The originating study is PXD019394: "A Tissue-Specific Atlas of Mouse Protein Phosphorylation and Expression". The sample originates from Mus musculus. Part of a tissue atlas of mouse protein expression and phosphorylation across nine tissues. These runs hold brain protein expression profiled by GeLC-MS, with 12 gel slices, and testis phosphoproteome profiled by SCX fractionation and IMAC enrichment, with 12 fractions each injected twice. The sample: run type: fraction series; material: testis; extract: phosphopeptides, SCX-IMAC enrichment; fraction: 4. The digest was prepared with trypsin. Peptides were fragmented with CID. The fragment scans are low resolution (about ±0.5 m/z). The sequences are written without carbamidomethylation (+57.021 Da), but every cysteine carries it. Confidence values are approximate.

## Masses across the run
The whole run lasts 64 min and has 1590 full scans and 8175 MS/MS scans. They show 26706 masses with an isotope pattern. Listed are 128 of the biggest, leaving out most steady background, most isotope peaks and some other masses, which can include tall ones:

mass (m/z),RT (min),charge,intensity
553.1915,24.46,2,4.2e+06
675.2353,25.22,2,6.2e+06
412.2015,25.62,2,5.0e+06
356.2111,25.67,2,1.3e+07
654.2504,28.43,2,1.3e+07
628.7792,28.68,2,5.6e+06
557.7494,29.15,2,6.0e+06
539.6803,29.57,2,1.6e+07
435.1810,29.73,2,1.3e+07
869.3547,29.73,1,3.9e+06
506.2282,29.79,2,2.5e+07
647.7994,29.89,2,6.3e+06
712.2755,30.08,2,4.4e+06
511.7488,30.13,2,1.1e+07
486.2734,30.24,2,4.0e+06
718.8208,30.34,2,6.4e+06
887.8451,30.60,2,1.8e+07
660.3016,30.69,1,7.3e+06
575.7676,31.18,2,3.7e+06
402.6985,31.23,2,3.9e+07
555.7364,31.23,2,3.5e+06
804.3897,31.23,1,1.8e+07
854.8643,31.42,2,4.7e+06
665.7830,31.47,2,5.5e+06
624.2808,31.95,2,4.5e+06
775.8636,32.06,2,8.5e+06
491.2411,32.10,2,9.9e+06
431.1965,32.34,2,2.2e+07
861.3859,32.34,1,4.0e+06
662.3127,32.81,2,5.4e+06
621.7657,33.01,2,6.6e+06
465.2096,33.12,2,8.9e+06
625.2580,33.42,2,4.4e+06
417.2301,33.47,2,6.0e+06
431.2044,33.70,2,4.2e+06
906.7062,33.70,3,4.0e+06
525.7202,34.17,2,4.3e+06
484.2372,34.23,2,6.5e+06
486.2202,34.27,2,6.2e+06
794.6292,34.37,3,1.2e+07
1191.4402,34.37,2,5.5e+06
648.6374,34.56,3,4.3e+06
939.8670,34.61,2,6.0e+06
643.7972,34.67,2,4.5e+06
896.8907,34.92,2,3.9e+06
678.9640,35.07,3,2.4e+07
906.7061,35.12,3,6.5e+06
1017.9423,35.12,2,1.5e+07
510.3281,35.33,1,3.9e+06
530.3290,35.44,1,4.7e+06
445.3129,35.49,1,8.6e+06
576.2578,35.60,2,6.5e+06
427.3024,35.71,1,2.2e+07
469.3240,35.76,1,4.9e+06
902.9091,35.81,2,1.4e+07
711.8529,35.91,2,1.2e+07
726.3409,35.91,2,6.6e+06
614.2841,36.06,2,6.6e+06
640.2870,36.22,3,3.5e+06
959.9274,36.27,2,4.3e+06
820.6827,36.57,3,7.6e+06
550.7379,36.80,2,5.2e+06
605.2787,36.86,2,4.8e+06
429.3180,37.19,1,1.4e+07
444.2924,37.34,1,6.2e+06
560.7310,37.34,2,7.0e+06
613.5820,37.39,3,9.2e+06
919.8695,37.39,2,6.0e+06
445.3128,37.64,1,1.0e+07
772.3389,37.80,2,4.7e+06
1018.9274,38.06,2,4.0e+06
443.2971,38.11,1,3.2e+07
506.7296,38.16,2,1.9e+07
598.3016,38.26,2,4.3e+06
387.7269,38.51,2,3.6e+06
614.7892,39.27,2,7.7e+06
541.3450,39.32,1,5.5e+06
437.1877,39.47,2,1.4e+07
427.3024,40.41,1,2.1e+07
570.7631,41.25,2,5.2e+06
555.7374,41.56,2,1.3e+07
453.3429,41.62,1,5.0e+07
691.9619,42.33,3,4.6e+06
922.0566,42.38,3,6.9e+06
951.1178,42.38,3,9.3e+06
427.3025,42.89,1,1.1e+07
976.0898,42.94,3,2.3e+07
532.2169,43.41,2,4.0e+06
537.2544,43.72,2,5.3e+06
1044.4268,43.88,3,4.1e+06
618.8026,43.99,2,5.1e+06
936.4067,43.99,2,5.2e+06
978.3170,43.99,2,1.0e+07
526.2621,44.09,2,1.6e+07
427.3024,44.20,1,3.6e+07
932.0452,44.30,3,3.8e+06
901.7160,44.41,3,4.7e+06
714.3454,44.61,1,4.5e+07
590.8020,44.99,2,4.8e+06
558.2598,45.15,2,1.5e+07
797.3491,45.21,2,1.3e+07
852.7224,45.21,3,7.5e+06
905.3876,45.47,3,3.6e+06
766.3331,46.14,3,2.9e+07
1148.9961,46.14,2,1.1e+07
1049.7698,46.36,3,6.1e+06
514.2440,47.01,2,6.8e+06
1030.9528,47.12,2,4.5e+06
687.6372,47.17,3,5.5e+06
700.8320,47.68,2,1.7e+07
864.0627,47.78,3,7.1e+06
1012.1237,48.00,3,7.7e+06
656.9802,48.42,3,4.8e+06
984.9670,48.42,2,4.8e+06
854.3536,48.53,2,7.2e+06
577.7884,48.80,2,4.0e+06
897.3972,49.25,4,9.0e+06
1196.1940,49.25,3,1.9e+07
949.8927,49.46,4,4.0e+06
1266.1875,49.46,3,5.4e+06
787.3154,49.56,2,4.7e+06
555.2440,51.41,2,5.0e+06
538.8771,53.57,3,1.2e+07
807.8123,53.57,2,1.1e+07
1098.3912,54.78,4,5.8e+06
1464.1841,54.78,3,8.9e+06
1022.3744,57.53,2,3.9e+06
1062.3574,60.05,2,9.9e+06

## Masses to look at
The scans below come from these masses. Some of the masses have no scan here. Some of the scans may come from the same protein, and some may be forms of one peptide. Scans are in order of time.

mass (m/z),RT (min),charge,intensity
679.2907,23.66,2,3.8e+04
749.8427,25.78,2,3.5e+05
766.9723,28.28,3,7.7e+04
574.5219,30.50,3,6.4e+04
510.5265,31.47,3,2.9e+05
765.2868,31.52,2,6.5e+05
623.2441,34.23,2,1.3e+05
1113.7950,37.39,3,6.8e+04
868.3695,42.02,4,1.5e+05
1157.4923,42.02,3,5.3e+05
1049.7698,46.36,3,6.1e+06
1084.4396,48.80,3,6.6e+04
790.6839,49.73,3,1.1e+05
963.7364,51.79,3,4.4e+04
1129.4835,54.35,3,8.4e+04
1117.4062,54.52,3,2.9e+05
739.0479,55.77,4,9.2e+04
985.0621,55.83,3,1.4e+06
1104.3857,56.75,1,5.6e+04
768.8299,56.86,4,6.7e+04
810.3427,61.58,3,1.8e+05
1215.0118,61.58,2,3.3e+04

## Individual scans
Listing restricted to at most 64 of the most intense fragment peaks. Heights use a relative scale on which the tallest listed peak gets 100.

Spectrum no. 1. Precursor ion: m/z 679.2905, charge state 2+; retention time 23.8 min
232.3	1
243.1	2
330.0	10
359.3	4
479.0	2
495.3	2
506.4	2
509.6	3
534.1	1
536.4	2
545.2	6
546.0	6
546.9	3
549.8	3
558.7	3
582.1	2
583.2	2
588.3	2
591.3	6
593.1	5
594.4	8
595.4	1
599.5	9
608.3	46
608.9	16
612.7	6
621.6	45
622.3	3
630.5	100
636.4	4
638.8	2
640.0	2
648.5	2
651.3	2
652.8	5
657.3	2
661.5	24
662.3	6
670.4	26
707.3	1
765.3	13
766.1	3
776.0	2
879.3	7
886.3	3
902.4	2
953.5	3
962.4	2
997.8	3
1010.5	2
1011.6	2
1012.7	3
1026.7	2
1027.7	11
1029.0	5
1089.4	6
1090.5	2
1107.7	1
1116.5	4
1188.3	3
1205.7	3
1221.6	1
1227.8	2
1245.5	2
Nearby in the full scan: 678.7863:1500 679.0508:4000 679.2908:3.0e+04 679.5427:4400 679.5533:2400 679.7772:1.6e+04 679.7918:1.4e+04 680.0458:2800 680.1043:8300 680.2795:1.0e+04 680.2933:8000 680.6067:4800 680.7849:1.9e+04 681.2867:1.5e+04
Interpreted peaks: b5-H3PO4 = 495.3, y11++ = 545.2, y6 = 591.3, b5 = 593.1, precursor-H3PO4++ = 630.5, precursor-H2O++ = 670.4, y8 = 765.3, y8 isotope = 766.1, y9 = 879.3, y11 = 1089.4, y11 isotope = 1090.5
Best candidate: TS[+79.9663]PLNSSGSSQGR
P(correct): 70%
Lower-ranked matches: T[+79.9663]SPLNSSGSSQGR - 20%
The fragments leave the site open.
From: Poly(A) polymerase alpha (Papola, Q61183)

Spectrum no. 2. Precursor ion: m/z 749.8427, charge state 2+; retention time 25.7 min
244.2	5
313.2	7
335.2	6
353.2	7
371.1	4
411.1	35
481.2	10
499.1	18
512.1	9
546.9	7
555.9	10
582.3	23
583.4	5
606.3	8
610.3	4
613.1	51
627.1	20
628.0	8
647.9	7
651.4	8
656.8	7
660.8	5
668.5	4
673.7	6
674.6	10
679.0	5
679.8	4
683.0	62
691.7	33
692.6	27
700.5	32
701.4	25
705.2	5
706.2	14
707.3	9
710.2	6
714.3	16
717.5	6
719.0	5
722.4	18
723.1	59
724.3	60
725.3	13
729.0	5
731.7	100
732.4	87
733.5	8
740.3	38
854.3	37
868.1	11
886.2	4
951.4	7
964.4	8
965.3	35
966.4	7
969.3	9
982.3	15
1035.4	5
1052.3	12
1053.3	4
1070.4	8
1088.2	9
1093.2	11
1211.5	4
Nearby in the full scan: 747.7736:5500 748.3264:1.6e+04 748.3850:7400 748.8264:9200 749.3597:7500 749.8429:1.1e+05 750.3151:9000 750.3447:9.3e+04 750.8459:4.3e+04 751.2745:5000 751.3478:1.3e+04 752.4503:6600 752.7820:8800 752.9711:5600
Interpreted peaks: y2 = 244.2, y3-H3PO4 = 313.2, y3 = 411.1, b5-H2O = 499.1, y4 = 512.1, y9++ = 555.9, y10++ = 606.3, y5 = 613.1, b6-H2O = 627.1, y11++ = 656.8, precursor-H3PO4++ = 700.5, y7 = 854.3, b8-H2O = 868.1, b8 = 886.2, y8-H2O = 964.4, b9-H2O = 969.3, y8 = 982.3, b10-H2O = 1070.4, b10 = 1088.2, y10 = 1211.5
Best candidate: EGTTQQLQTTS[+79.9663]PK
P(correct): 95%
From: RNA-binding protein 26 (Rbm26, Q6NZN0)

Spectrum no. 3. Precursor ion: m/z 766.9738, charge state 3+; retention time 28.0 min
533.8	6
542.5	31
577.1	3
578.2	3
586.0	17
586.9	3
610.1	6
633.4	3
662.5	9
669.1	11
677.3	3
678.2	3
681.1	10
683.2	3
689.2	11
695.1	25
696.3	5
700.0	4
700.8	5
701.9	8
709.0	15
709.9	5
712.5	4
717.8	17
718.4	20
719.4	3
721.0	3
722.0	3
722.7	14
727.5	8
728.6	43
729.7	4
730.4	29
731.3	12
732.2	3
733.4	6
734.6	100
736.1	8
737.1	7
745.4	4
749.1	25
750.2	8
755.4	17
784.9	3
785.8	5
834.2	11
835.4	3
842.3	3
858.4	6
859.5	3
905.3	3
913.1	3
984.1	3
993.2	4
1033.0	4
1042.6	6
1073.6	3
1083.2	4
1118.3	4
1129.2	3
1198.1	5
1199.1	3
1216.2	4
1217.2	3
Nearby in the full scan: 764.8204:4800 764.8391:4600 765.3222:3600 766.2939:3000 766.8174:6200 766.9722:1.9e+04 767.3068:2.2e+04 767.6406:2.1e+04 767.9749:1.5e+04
Interpreted peaks: y10++ = 542.5, y11++ = 586.0, y6 = 633.4, y7 = 730.4, y7 isotope = 731.3, b6 = 733.4, precursor-H3PO4+++ = 734.6, b14-H3PO4++ = 784.9, b14++ = 834.2, y8 = 858.4, y8 isotope = 859.5
Best candidate: S[+79.9663]EPSDHS[+79.9663]TQSPQQPSNGSLR
P(correct): 15%
Lower-ranked matches: S[+79.9663]EPSDHSTQS[+79.9663]PQQPSNGSLR - 15%; SEPS[+79.9663]DHS[+79.9663]TQSPQQPSNGSLR - 15%; S[+79.9663]EPS[+79.9663]DHSTQSPQQPSNGSLR - 10%; other - 45%
The fragments leave the site open.
From: Tight junction protein 1 (Tjp1, P39447), if the peptide is right

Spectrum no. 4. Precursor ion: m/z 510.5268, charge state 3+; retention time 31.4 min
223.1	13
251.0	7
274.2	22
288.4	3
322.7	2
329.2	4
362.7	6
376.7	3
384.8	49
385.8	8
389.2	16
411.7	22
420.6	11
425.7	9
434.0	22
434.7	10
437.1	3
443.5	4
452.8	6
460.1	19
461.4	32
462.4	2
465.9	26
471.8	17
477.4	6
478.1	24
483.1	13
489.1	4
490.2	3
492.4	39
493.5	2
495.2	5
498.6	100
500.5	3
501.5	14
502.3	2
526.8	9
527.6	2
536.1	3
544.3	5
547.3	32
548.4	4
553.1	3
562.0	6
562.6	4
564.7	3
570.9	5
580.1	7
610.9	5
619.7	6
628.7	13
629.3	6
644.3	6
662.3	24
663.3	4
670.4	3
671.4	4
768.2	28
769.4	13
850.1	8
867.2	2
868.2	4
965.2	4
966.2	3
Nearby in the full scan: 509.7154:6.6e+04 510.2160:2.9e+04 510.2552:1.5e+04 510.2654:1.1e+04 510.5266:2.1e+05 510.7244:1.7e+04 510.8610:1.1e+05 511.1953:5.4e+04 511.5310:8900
Interpreted peaks: y2 = 274.2, b6-H3PO4++ = 329.2, y3 = 389.2, b7-H2O++ = 425.7, b7++ = 434.7, y4 = 460.1, precursor-H3PO4+++ = 478.1, b8-H2O++ = 483.1, b8++ = 492.4, b9-H2O++ = 526.8, y5 = 547.3, y5 isotope = 548.4, b11++ = 628.7, b12-H3PO4++ = 629.3, y6-H2O = 644.3, y6 = 662.3, y6 isotope = 663.3, b7 = 868.2, b8-H2O = 965.2, b8-H2O isotope = 966.2
Best candidate: EGS[+79.9663]HS[+79.9663]PLDSADVR
P(correct): 99%
From: G-protein-signaling modulator 1 (Gpsm1, Q6IR34)

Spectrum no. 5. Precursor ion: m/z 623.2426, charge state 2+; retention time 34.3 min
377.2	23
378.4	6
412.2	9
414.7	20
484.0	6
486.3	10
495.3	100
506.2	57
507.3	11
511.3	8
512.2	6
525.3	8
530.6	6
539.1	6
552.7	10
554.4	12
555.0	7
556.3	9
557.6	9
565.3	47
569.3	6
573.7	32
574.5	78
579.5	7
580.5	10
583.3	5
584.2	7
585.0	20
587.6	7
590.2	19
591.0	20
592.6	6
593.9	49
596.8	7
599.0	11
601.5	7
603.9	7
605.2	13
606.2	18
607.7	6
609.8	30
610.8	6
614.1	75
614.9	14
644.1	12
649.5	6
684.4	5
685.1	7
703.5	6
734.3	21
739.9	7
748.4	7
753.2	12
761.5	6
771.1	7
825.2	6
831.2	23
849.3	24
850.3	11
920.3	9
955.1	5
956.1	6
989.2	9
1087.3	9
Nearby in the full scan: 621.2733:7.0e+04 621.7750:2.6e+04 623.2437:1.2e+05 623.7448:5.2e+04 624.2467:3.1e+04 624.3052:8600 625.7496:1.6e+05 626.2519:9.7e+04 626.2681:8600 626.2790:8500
Interpreted peaks: y3 = 377.2, y9-H3PO4++ = 495.3, y4 = 506.2, y4 isotope = 507.3, precursor-H3PO4++ = 574.5, precursor-H2O++ = 614.1, y6 = 734.3, b8-H3PO4 = 771.1, y7-H2O = 831.2, y7 = 849.3, y7 isotope = 850.3, y8 = 920.3, y9 = 1087.3
Best candidate: ASS[+79.9663]ADDIEAMR
P(correct): 90%
Lower-ranked matches: AS[+79.9663]SADDIEAMR - 10%
The fragments leave the site open.
From: Voltage-gated inwardly rectifying potassium channel KCNH2 (Kcnh2, O35219)

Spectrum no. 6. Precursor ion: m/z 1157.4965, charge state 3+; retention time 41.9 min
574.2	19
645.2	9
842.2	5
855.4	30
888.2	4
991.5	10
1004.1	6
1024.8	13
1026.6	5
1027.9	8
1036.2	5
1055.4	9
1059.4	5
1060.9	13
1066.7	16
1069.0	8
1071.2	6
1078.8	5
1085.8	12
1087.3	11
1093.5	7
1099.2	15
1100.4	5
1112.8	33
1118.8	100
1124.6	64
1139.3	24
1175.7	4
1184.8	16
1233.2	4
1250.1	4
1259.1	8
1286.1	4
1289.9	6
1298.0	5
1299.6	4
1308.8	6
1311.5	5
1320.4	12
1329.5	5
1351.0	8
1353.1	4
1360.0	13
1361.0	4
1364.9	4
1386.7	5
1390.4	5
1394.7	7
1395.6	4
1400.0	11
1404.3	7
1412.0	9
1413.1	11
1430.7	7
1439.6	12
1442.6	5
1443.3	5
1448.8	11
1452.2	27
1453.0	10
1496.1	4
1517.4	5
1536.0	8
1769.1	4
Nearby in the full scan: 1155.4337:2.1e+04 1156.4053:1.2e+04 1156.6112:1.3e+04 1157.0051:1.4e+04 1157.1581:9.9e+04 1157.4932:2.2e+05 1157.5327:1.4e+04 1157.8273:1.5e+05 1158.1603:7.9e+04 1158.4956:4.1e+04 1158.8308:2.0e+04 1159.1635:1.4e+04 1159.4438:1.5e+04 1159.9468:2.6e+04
Interpreted peaks: y5 = 574.2, y6 = 645.2, y8 = 855.4, y20++ = 1078.8, y10 = 1085.8, precursor-H3PO4+++ = 1124.6, y22++ = 1184.8, y12 = 1329.5, y25-H2O++ = 1351.0, y25++ = 1360.0, y26-H2O++ = 1394.7, b27-H3PO4++ = 1400.0, b26++ = 1413.1, b27-H2O++ = 1439.6, b27++ = 1448.8, y27++ = 1452.2
Best candidate: SS[+79.9663]PQSPSPSS[+79.9663]PNGTQSTHESPFTEPIAPQSSR isolated at M+1
P(correct): 25%
Lower-ranked matches: SSPQS[+79.9663]PSPSS[+79.9663]PNGTQSTHESPFTEPIAPQSSR isolated at M+1 - 15%; SS[+79.9663]PQSPS[+79.9663]PSSPNGTQSTHESPFTEPIAPQSSR isolated at M+1 - 5%; S[+79.9663]SPQSPSPSS[+79.9663]PNGTQSTHESPFTEPIAPQSSR isolated at M+1 - 5%; other - 50%
The fragments leave the site open.
From: mRNA export factor GLE1 (Gle1, Q8R322), if the peptide is right

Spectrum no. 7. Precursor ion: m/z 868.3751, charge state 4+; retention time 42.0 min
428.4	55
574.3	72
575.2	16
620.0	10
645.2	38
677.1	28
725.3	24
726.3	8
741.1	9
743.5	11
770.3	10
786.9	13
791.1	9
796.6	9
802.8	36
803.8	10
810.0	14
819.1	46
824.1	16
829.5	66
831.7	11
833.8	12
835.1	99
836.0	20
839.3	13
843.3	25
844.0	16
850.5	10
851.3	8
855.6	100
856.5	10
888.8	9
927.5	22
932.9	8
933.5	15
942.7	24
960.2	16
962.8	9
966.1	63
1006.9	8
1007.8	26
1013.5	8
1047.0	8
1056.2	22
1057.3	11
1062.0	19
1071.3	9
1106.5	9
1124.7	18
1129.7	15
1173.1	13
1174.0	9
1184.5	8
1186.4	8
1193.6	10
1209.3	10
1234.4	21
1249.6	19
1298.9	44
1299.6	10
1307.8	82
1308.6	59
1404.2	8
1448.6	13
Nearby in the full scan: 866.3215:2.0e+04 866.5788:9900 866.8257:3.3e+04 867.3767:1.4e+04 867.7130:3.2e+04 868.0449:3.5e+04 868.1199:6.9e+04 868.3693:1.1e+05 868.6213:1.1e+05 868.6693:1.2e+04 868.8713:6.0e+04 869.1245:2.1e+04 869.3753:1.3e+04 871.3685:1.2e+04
Interpreted peaks: no ion series assigned
Best candidate: unknown

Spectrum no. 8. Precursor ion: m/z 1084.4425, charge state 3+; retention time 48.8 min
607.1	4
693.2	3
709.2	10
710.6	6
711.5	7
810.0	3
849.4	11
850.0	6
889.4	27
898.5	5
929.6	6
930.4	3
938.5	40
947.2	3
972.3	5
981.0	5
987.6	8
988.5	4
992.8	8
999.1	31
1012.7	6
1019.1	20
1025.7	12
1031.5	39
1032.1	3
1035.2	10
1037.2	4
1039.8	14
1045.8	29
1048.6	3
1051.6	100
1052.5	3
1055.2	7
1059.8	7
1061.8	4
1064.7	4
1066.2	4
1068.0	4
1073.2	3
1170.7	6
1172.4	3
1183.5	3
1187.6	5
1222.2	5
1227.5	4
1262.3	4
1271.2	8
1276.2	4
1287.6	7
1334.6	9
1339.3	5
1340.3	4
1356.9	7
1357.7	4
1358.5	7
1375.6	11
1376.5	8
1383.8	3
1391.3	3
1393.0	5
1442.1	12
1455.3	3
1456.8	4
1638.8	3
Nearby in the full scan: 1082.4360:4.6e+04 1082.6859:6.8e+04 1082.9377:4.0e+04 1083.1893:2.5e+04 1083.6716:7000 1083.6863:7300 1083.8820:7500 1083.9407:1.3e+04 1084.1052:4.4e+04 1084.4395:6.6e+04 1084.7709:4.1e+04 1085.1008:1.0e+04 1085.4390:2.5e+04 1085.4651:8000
Interpreted peaks: y12-H3PO4++ = 711.5, y16-H3PO4++ = 889.4, y16++ = 938.5, y17++ = 987.6, y26+++ or y27-H3PO4+++ = 999.1, y18-H3PO4++ = 1012.7, y27+++ = 1031.5, precursor-H3PO4+++ = 1051.6, y20++ = 1183.5, y22-H3PO4++ = 1227.5, b13 = 1375.6, b13 isotope = 1376.5
Best candidate: ASPITNDGEDEFVPSDGLDKDEYAFS[+79.9663]S[+79.9663]GK isolated at M+1
P(correct): 25%
Lower-ranked matches: ASPITNDGEDEFVPS[+79.9663]DGLDKDEYAFS[+79.9663]SGK isolated at M+1 - 20%; ASPITNDGEDEFVPS[+79.9663]DGLDKDEYAFSS[+79.9663]GK isolated at M+1 - 15%; ASPITNDGEDEFVPSDGLDKDEY[+79.9663]AFS[+79.9663]SGK isolated at M+1 - 5%; other - 35%
The fragments leave the site open.
From: DNA topoisomerase 2-beta (Top2b, Q64511), if the peptide is right

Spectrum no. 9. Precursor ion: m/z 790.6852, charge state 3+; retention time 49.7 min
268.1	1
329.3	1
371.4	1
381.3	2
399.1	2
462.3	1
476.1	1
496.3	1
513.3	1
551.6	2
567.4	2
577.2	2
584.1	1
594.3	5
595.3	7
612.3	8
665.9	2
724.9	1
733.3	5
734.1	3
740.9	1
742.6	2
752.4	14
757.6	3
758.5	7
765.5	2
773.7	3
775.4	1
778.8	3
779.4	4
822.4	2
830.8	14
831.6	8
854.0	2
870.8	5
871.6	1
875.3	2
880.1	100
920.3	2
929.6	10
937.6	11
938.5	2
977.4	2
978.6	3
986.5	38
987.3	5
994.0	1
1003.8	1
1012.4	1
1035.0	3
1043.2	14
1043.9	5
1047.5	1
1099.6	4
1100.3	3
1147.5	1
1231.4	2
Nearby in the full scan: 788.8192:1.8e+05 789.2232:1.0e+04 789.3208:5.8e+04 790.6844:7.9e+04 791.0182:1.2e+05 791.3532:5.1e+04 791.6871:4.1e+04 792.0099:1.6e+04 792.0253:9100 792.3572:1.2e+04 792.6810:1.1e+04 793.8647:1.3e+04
Interpreted peaks: b4 = 399.1, b6-H2O = 594.3, b6-NH3 = 595.3, b6 = 612.3, y13++ = 773.7, b14++ = 778.8, y15-H3PO4++ = 830.8, y15++ = 880.1, y16++ = 929.6, b9 = 937.6, b9 isotope = 938.5, y17++ = 986.5, y18++ = 1043.2, y19++ = 1099.6
Best candidate: ATLLNVPDLSDS[+79.9663]IHS[+79.9663]ANASER
P(correct): 40%
Lower-ranked matches: ATLLNVPDLSDS[+79.9663]IHSANAS[+79.9663]ER - 30%; ATLLNVPDLS[+79.9663]DSIHS[+79.9663]ANASER - 10%; ATLLNVPDLS[+79.9663]DSIHSANAS[+79.9663]ER - 10%
The fragments leave the site open.
From: Tight junction protein 1 (Tjp1, P39447)

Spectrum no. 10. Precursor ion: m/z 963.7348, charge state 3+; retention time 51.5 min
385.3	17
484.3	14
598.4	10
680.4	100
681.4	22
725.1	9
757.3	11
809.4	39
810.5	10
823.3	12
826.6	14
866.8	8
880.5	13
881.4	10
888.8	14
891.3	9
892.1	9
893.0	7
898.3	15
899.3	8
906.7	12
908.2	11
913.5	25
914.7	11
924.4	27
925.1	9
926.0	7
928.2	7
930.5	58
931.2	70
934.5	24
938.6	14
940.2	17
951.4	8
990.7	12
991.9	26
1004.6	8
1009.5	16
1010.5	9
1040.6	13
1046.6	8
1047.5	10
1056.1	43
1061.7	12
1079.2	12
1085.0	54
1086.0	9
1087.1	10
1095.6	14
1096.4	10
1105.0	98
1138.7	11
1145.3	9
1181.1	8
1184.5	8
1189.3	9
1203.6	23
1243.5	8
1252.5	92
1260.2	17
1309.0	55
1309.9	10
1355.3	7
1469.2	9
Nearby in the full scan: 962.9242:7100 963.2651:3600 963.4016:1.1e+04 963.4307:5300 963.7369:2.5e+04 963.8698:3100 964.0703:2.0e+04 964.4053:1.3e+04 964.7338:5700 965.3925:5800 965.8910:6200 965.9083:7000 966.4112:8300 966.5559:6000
Interpreted peaks: y3 = 385.3, y4 = 484.3, y6 = 680.4, y6 isotope = 681.4, y7 = 809.4, y7 isotope = 810.5, y8 = 880.5, y8 isotope = 881.4, b15-H3PO4++ = 891.3, b15++ = 940.2, y9 = 1009.5, y9 isotope = 1010.5, b17++ = 1040.6, b18-H3PO4++ = 1056.1, b18++ = 1105.0, y10 = 1138.7, b21-H3PO4++ = 1203.6, b21-H2O++ = 1243.5, b21++ = 1252.5, b22-H3PO4++ = 1260.2, b22++ = 1309.0, b11 = 1355.3
Best candidate: NPWSDDESKS[+79.9663]ES[+79.9663]DLEEAEPVVIPR isolated at M+1
P(correct): 65%
Lower-ranked matches: NPWS[+79.9663]DDES[+79.9663]KSESDLEEAEPVVIPR isolated at M+1 - 10%; NPWS[+79.9663]DDESKSES[+79.9663]DLEEAEPVVIPR isolated at M+1 - 5%; NPWS[+79.9663]DDESKS[+79.9663]ESDLEEAEPVVIPR isolated at M+1 - 5%
The fragments leave the site open.
From: DNA topoisomerase 2-beta (Top2b, Q64511)

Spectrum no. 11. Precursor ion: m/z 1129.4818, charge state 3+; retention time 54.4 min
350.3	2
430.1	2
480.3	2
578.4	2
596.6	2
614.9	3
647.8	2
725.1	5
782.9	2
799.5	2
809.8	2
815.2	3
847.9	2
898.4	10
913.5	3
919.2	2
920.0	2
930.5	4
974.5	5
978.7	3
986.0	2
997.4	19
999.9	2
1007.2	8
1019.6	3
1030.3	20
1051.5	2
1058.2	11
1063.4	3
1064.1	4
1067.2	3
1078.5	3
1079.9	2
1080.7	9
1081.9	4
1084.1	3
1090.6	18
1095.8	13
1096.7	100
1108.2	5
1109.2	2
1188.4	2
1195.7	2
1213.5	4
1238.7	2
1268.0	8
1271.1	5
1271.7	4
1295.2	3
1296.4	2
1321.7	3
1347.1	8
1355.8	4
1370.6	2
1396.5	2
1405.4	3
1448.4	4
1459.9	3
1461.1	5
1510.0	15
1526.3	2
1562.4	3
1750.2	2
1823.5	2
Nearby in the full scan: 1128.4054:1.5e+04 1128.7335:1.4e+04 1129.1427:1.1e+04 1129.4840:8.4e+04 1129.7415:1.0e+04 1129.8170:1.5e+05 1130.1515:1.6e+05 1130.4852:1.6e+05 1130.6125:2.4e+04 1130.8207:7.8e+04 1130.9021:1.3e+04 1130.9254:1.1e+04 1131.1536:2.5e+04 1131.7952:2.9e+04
Interpreted peaks: b3-H2O = 350.3, b5-H3PO4 = 480.3, y11++ = 596.6, y14++ = 725.1, y17++ = 898.4, y19++ = 1019.6, y29-H3PO4+++ = 1030.3, b10-H3PO4 = 1051.5, y20++ = 1084.1, y30-H2O+++ = 1090.6, y23++ = 1213.5, y24++ = 1271.1, y25++ = 1321.7, y26++ = 1405.4, y28-H3PO4++ = 1461.1, y28++ = 1510.0, b16 = 1823.5
Best candidate: VTS[+79.9663]PIS[+79.9663]TDGMAEELTMDGVTGEHPQIPNGSR
P(correct): 70%
Lower-ranked matches: VTS[+79.9663]PIST[+79.9663]DGMAEELTMDGVTGEHPQIPNGSR - 10%; VT[+79.9663]SPIS[+79.9663]TDGMAEELTMDGVTGEHPQIPNGSR - 5%; other - 15%
The fragments leave the site open.
From: PR domain zinc finger protein 4 (Prdm4, Q80V63)

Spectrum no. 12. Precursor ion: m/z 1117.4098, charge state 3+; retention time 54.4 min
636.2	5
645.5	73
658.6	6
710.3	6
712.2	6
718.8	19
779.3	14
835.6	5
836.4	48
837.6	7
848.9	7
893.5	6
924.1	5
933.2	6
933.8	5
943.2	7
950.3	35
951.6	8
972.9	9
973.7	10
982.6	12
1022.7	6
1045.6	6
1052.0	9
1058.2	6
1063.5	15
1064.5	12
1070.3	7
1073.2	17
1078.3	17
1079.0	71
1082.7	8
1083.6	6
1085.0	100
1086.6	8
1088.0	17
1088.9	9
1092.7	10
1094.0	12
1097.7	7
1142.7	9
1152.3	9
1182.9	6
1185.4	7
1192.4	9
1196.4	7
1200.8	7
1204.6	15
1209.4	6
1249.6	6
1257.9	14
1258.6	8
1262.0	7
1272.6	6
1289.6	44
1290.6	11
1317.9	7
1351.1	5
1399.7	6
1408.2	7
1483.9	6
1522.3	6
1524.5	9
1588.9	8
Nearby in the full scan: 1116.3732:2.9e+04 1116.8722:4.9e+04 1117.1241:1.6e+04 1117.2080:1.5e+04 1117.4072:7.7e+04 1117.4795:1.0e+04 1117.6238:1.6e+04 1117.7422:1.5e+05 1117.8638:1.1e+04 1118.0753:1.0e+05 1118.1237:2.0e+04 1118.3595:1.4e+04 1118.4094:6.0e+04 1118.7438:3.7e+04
Interpreted peaks: y11++ = 645.5, y12++ = 718.8, y6 = 779.3, y7 = 836.4, b7 = 943.2, y8 = 950.3, b16-H3PO4++ = 982.6, y9 = 1063.5, y9 isotope = 1064.5, precursor-H3PO4+++ = 1085.0, y18-H2O++ = 1088.0, b19-H3PO4++ = 1152.3, y10 = 1192.4, b19++ = 1200.8, y20++ = 1204.6, b20++ = 1257.9, y21++ = 1262.0, y11-NH3 = 1272.6, y11 = 1289.6, y11 isotope = 1290.6, b25++ = 1524.5, b26++ = 1588.9
Best candidate: WTS[+79.9663]DEEDKSS[+79.9663]DDDDEFPELNGPFCAER
P(correct): 35%
Lower-ranked matches: WTS[+79.9663]DEEDKS[+79.9663]SDDDDEFPELNGPFCAER - 30%; WT[+79.9663]SDEEDKSS[+79.9663]DDDDEFPELNGPFCAER - 15%; WT[+79.9663]SDEEDKS[+79.9663]SDDDDEFPELNGPFCAER - 15%
The fragments leave the site open.
From: Leucine-rich repeat-containing protein 46 (Lrrc46, Q9DAP0)

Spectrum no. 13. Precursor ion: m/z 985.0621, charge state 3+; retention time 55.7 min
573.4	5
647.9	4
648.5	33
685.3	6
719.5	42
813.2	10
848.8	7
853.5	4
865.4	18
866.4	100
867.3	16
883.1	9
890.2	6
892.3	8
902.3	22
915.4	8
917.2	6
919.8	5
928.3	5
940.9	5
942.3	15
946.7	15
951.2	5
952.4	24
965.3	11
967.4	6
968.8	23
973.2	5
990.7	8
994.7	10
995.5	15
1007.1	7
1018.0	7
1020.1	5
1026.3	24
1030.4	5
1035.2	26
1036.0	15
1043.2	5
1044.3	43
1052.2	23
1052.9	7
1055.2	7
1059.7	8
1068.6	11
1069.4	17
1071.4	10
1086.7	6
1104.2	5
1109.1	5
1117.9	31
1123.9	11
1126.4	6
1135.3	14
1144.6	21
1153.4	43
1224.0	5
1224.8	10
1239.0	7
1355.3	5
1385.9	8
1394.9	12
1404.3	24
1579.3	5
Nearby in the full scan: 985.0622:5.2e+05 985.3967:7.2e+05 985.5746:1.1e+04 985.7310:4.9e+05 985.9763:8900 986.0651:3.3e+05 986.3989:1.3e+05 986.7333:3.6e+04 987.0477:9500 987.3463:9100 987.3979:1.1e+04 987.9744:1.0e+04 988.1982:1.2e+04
Interpreted peaks: y6 = 648.5, b6 = 685.3, y7 = 719.5, b7 = 813.2, b14++ = 865.4, y8 = 866.4, y8 isotope = 867.3, b16-H3PO4++ = 902.3, b8-H2O or b16-H2O++ = 942.3, b16++ = 951.2, precursor-H3PO4+++ = 952.4, b17++ = 994.7, b18++ = 1044.3, b19-H3PO4++ = 1069.4, y19++ = 1071.4, b19++ = 1117.9, y20++ = 1135.3, b20++ = 1153.4, y12 = 1224.8, b25-H3PO4++ = 1355.3, b25-H2O++ = 1394.9, b25++ = 1404.3
Best candidate: S[+79.9663]EDDSAKFDS[+79.9663]NEEDTASVFAPSFGLK
P(correct): 40%
Lower-ranked matches: SEDDS[+79.9663]AKFDS[+79.9663]NEEDTASVFAPSFGLK - 35%; S[+79.9663]EDDS[+79.9663]AKFDSNEEDTASVFAPSFGLK - 10%; other - 15%
The fragments leave the site open.
From: DNA topoisomerase 2-beta (Top2b, Q64511)

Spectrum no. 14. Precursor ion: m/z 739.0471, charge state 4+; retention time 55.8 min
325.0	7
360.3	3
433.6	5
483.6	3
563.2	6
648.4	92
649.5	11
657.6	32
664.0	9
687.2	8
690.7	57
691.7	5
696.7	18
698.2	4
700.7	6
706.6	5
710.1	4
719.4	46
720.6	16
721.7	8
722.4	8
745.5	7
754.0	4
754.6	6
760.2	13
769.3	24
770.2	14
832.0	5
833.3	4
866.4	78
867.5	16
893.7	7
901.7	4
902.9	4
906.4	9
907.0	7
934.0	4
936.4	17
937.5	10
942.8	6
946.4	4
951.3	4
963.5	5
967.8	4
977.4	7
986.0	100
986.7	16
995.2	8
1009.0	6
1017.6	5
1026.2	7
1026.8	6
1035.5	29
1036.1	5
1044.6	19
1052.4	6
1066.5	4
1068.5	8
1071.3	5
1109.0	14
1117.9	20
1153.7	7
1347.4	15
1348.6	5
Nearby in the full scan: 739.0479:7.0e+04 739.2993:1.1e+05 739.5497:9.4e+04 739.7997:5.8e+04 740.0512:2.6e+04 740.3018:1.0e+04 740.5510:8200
Interpreted peaks: y7++ = 360.3, y6 = 648.4, y6 isotope = 649.5, y7 = 719.4, y7 isotope = 720.6, y8 = 866.4, y8 isotope = 867.5, b16++ = 951.3, b9-H3PO4 = 977.4, b17-H2O++ = 986.0, b18-H2O++ or y10-NH3 = 1035.5, b18++ = 1044.6, b19-H2O++ = 1109.0, b19++ = 1117.9, b24++ = 1347.4
Best candidate: S[+79.9663]EDDSAKFDS[+79.9663]NEEDTASVFAPSFGLK
P(correct): 30%
Lower-ranked matches: SEDDS[+79.9663]AKFDS[+79.9663]NEEDTASVFAPSFGLK - 15%; SEDDSAKFDS[+79.9663]NEEDT[+79.9663]ASVFAPSFGLK - 15%; S[+79.9663]EDDSAKFDSNEEDT[+79.9663]ASVFAPSFGLK - 10%; other - 30%
The fragments leave the site open.
From: DNA topoisomerase 2-beta (Top2b, Q64511), if the peptide is right

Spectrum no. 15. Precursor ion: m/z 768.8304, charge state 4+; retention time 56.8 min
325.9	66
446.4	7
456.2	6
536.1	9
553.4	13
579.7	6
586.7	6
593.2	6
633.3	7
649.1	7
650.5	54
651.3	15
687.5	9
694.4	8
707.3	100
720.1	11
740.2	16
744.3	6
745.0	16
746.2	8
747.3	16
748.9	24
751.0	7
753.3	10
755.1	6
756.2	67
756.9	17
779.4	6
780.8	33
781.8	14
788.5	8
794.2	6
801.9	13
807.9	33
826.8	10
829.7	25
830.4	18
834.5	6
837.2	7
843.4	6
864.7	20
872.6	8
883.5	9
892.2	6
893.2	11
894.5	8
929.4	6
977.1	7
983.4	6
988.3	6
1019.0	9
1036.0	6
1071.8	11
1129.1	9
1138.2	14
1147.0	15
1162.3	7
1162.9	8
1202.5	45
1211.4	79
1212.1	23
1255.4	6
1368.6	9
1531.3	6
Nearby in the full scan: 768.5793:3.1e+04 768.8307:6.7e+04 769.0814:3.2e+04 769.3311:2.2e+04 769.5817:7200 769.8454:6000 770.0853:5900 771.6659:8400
Interpreted peaks: y6++ = 325.9, b4-H3PO4 = 446.4, y4 = 456.2, y5 = 553.4, y6 = 650.5, y6 isotope = 651.3, y13++ or b12-H3PO4++ = 707.3, precursor-H3PO4++++ = 744.3, b12++ = 756.2, y7 = 779.4, y14++ or b13-H3PO4++ = 780.8, b14-H3PO4++ or b13++ = 829.7, b19-H2O++ = 1138.2, b19++ = 1147.0, b20-H3PO4++ = 1162.9, b20-H2O++ = 1202.5, b20++ or b21-H3PO4++ = 1211.4
Best candidate: KTS[+79.9663]FDQDS[+79.9663]DVDIFPSDFTSEPPALPR isolated at M+1
P(correct): 45%
Lower-ranked matches: KT[+79.9663]SFDQDS[+79.9663]DVDIFPSDFTSEPPALPR isolated at M+1 - 20%; KT[+79.9663]S[+79.9663]FDQDSDVDIFPSDFTSEPPALPR isolated at M+1 - 15%; other - 20%
The fragments leave the site open.
From: DNA topoisomerase 2-beta (Top2b, Q64511)

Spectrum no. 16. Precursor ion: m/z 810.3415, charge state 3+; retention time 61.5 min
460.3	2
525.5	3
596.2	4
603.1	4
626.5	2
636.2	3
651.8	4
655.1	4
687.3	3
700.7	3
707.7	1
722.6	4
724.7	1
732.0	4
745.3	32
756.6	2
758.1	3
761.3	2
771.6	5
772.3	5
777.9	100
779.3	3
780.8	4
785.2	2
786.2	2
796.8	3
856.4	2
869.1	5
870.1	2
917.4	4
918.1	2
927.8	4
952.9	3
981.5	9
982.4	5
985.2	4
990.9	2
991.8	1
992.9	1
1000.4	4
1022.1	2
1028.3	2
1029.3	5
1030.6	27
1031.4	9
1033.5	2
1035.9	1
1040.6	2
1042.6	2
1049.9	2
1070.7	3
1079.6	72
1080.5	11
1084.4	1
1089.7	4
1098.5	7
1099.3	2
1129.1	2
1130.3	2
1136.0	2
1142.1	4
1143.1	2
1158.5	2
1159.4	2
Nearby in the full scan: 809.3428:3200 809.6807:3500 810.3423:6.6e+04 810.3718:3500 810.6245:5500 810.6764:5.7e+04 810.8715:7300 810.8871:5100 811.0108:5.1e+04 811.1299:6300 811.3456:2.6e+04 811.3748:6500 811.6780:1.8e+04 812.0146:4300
Interpreted peaks: b6 = 596.2, b12-H3PO4++ = 651.8, b12++ = 700.7, precursor-H3PO4+++ = 777.9, b13++ = 780.8, y14++ = 917.4, b15++ = 927.8, y15++ = 952.9, y16-H3PO4++ = 981.5, b16++ = 985.2, y8 = 1029.3, y17-H3PO4++ or y16++ = 1030.6, y17++ = 1079.6, b18++ = 1098.5, y18++ = 1136.0
Best candidate: TGIPRAPS[+79.9663]S[+79.9663]DEECFFDLLSK
P(correct): 98%
From: G-protein-signaling modulator 1 (Gpsm1, Q6IR34)

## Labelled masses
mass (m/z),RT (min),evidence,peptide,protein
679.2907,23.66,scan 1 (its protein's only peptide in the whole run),TS[+79.9663]PLNSSGSSQGR (site uncertain),Papola (rests on one peptide)
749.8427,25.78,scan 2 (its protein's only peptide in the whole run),EGTTQQLQTTS[+79.9663]PK,Rbm26 (rests on one peptide)
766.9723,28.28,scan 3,S[+79.9663]EPSDHS[+79.9663]TQSPQQPSNGSLR (only a guess),"Tjp1, if the peptide is right"
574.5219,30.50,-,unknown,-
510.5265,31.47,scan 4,EGS[+79.9663]HS[+79.9663]PLDSADVR,Gpsm1
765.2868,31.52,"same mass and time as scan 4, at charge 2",EGS[+79.9663]HS[+79.9663]PLDSADVR,Gpsm1
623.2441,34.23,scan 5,ASS[+79.9663]ADDIEAMR (site uncertain),Kcnh2
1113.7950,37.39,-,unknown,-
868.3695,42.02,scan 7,unknown,-
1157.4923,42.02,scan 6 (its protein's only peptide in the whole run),SS[+79.9663]PQSPSPSS[+79.9663]PNGTQSTHESPFTEPIAPQSSR isolated at M+1 (only a guess),"Gle1, if the peptide is right (rests on one peptide)"
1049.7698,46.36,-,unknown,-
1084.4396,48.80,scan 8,ASPITNDGEDEFVPSDGLDKDEYAFS[+79.9663]S[+79.9663]GK isolated at M+1 (only a guess),"Top2b, if the peptide is right"
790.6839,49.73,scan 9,ATLLNVPDLSDS[+79.9663]IHS[+79.9663]ANASER (site uncertain),Tjp1
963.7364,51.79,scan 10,NPWSDDESKS[+79.9663]ES[+79.9663]DLEEAEPVVIPR isolated at M+1 (site uncertain),Top2b
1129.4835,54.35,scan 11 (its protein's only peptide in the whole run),VTS[+79.9663]PIS[+79.9663]TDGMAEELTMDGVTGEHPQIPNGSR (site uncertain),Prdm4 (rests on one peptide)
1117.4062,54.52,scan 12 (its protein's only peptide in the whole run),WTS[+79.9663]DEEDKSS[+79.9663]DDDDEFPELNGPFCAER (site uncertain),Lrrc46 (rests on one peptide)
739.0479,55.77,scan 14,S[+79.9663]EDDSAKFDS[+79.9663]NEEDTASVFAPSFGLK (only a guess),"Top2b, if the peptide is right"
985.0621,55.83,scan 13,S[+79.9663]EDDSAKFDS[+79.9663]NEEDTASVFAPSFGLK (site uncertain),Top2b
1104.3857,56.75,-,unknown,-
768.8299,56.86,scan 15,KTS[+79.9663]FDQDS[+79.9663]DVDIFPSDFTSEPPALPR isolated at M+1 (site uncertain),Top2b
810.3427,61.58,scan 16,TGIPRAPS[+79.9663]S[+79.9663]DEECFFDLLSK,Gpsm1
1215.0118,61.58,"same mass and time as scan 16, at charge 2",TGIPRAPS[+79.9663]S[+79.9663]DEECFFDLLSK,Gpsm1

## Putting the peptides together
- Scans 4 and 16: 2 peptides of G-protein-signaling modulator 1 (Gpsm1, Q6IR34). These scans cover residues 465-477 and 483-502 of its 673 residues.
- Scans 10, 13 and 15: 3 peptides of DNA topoisomerase 2-beta (Top2b, Q64511). These scans cover residues 1321-1344, 1444-1469 and 1561-1586 of its 1612 residues. Scans 8 and 14 may belong here too.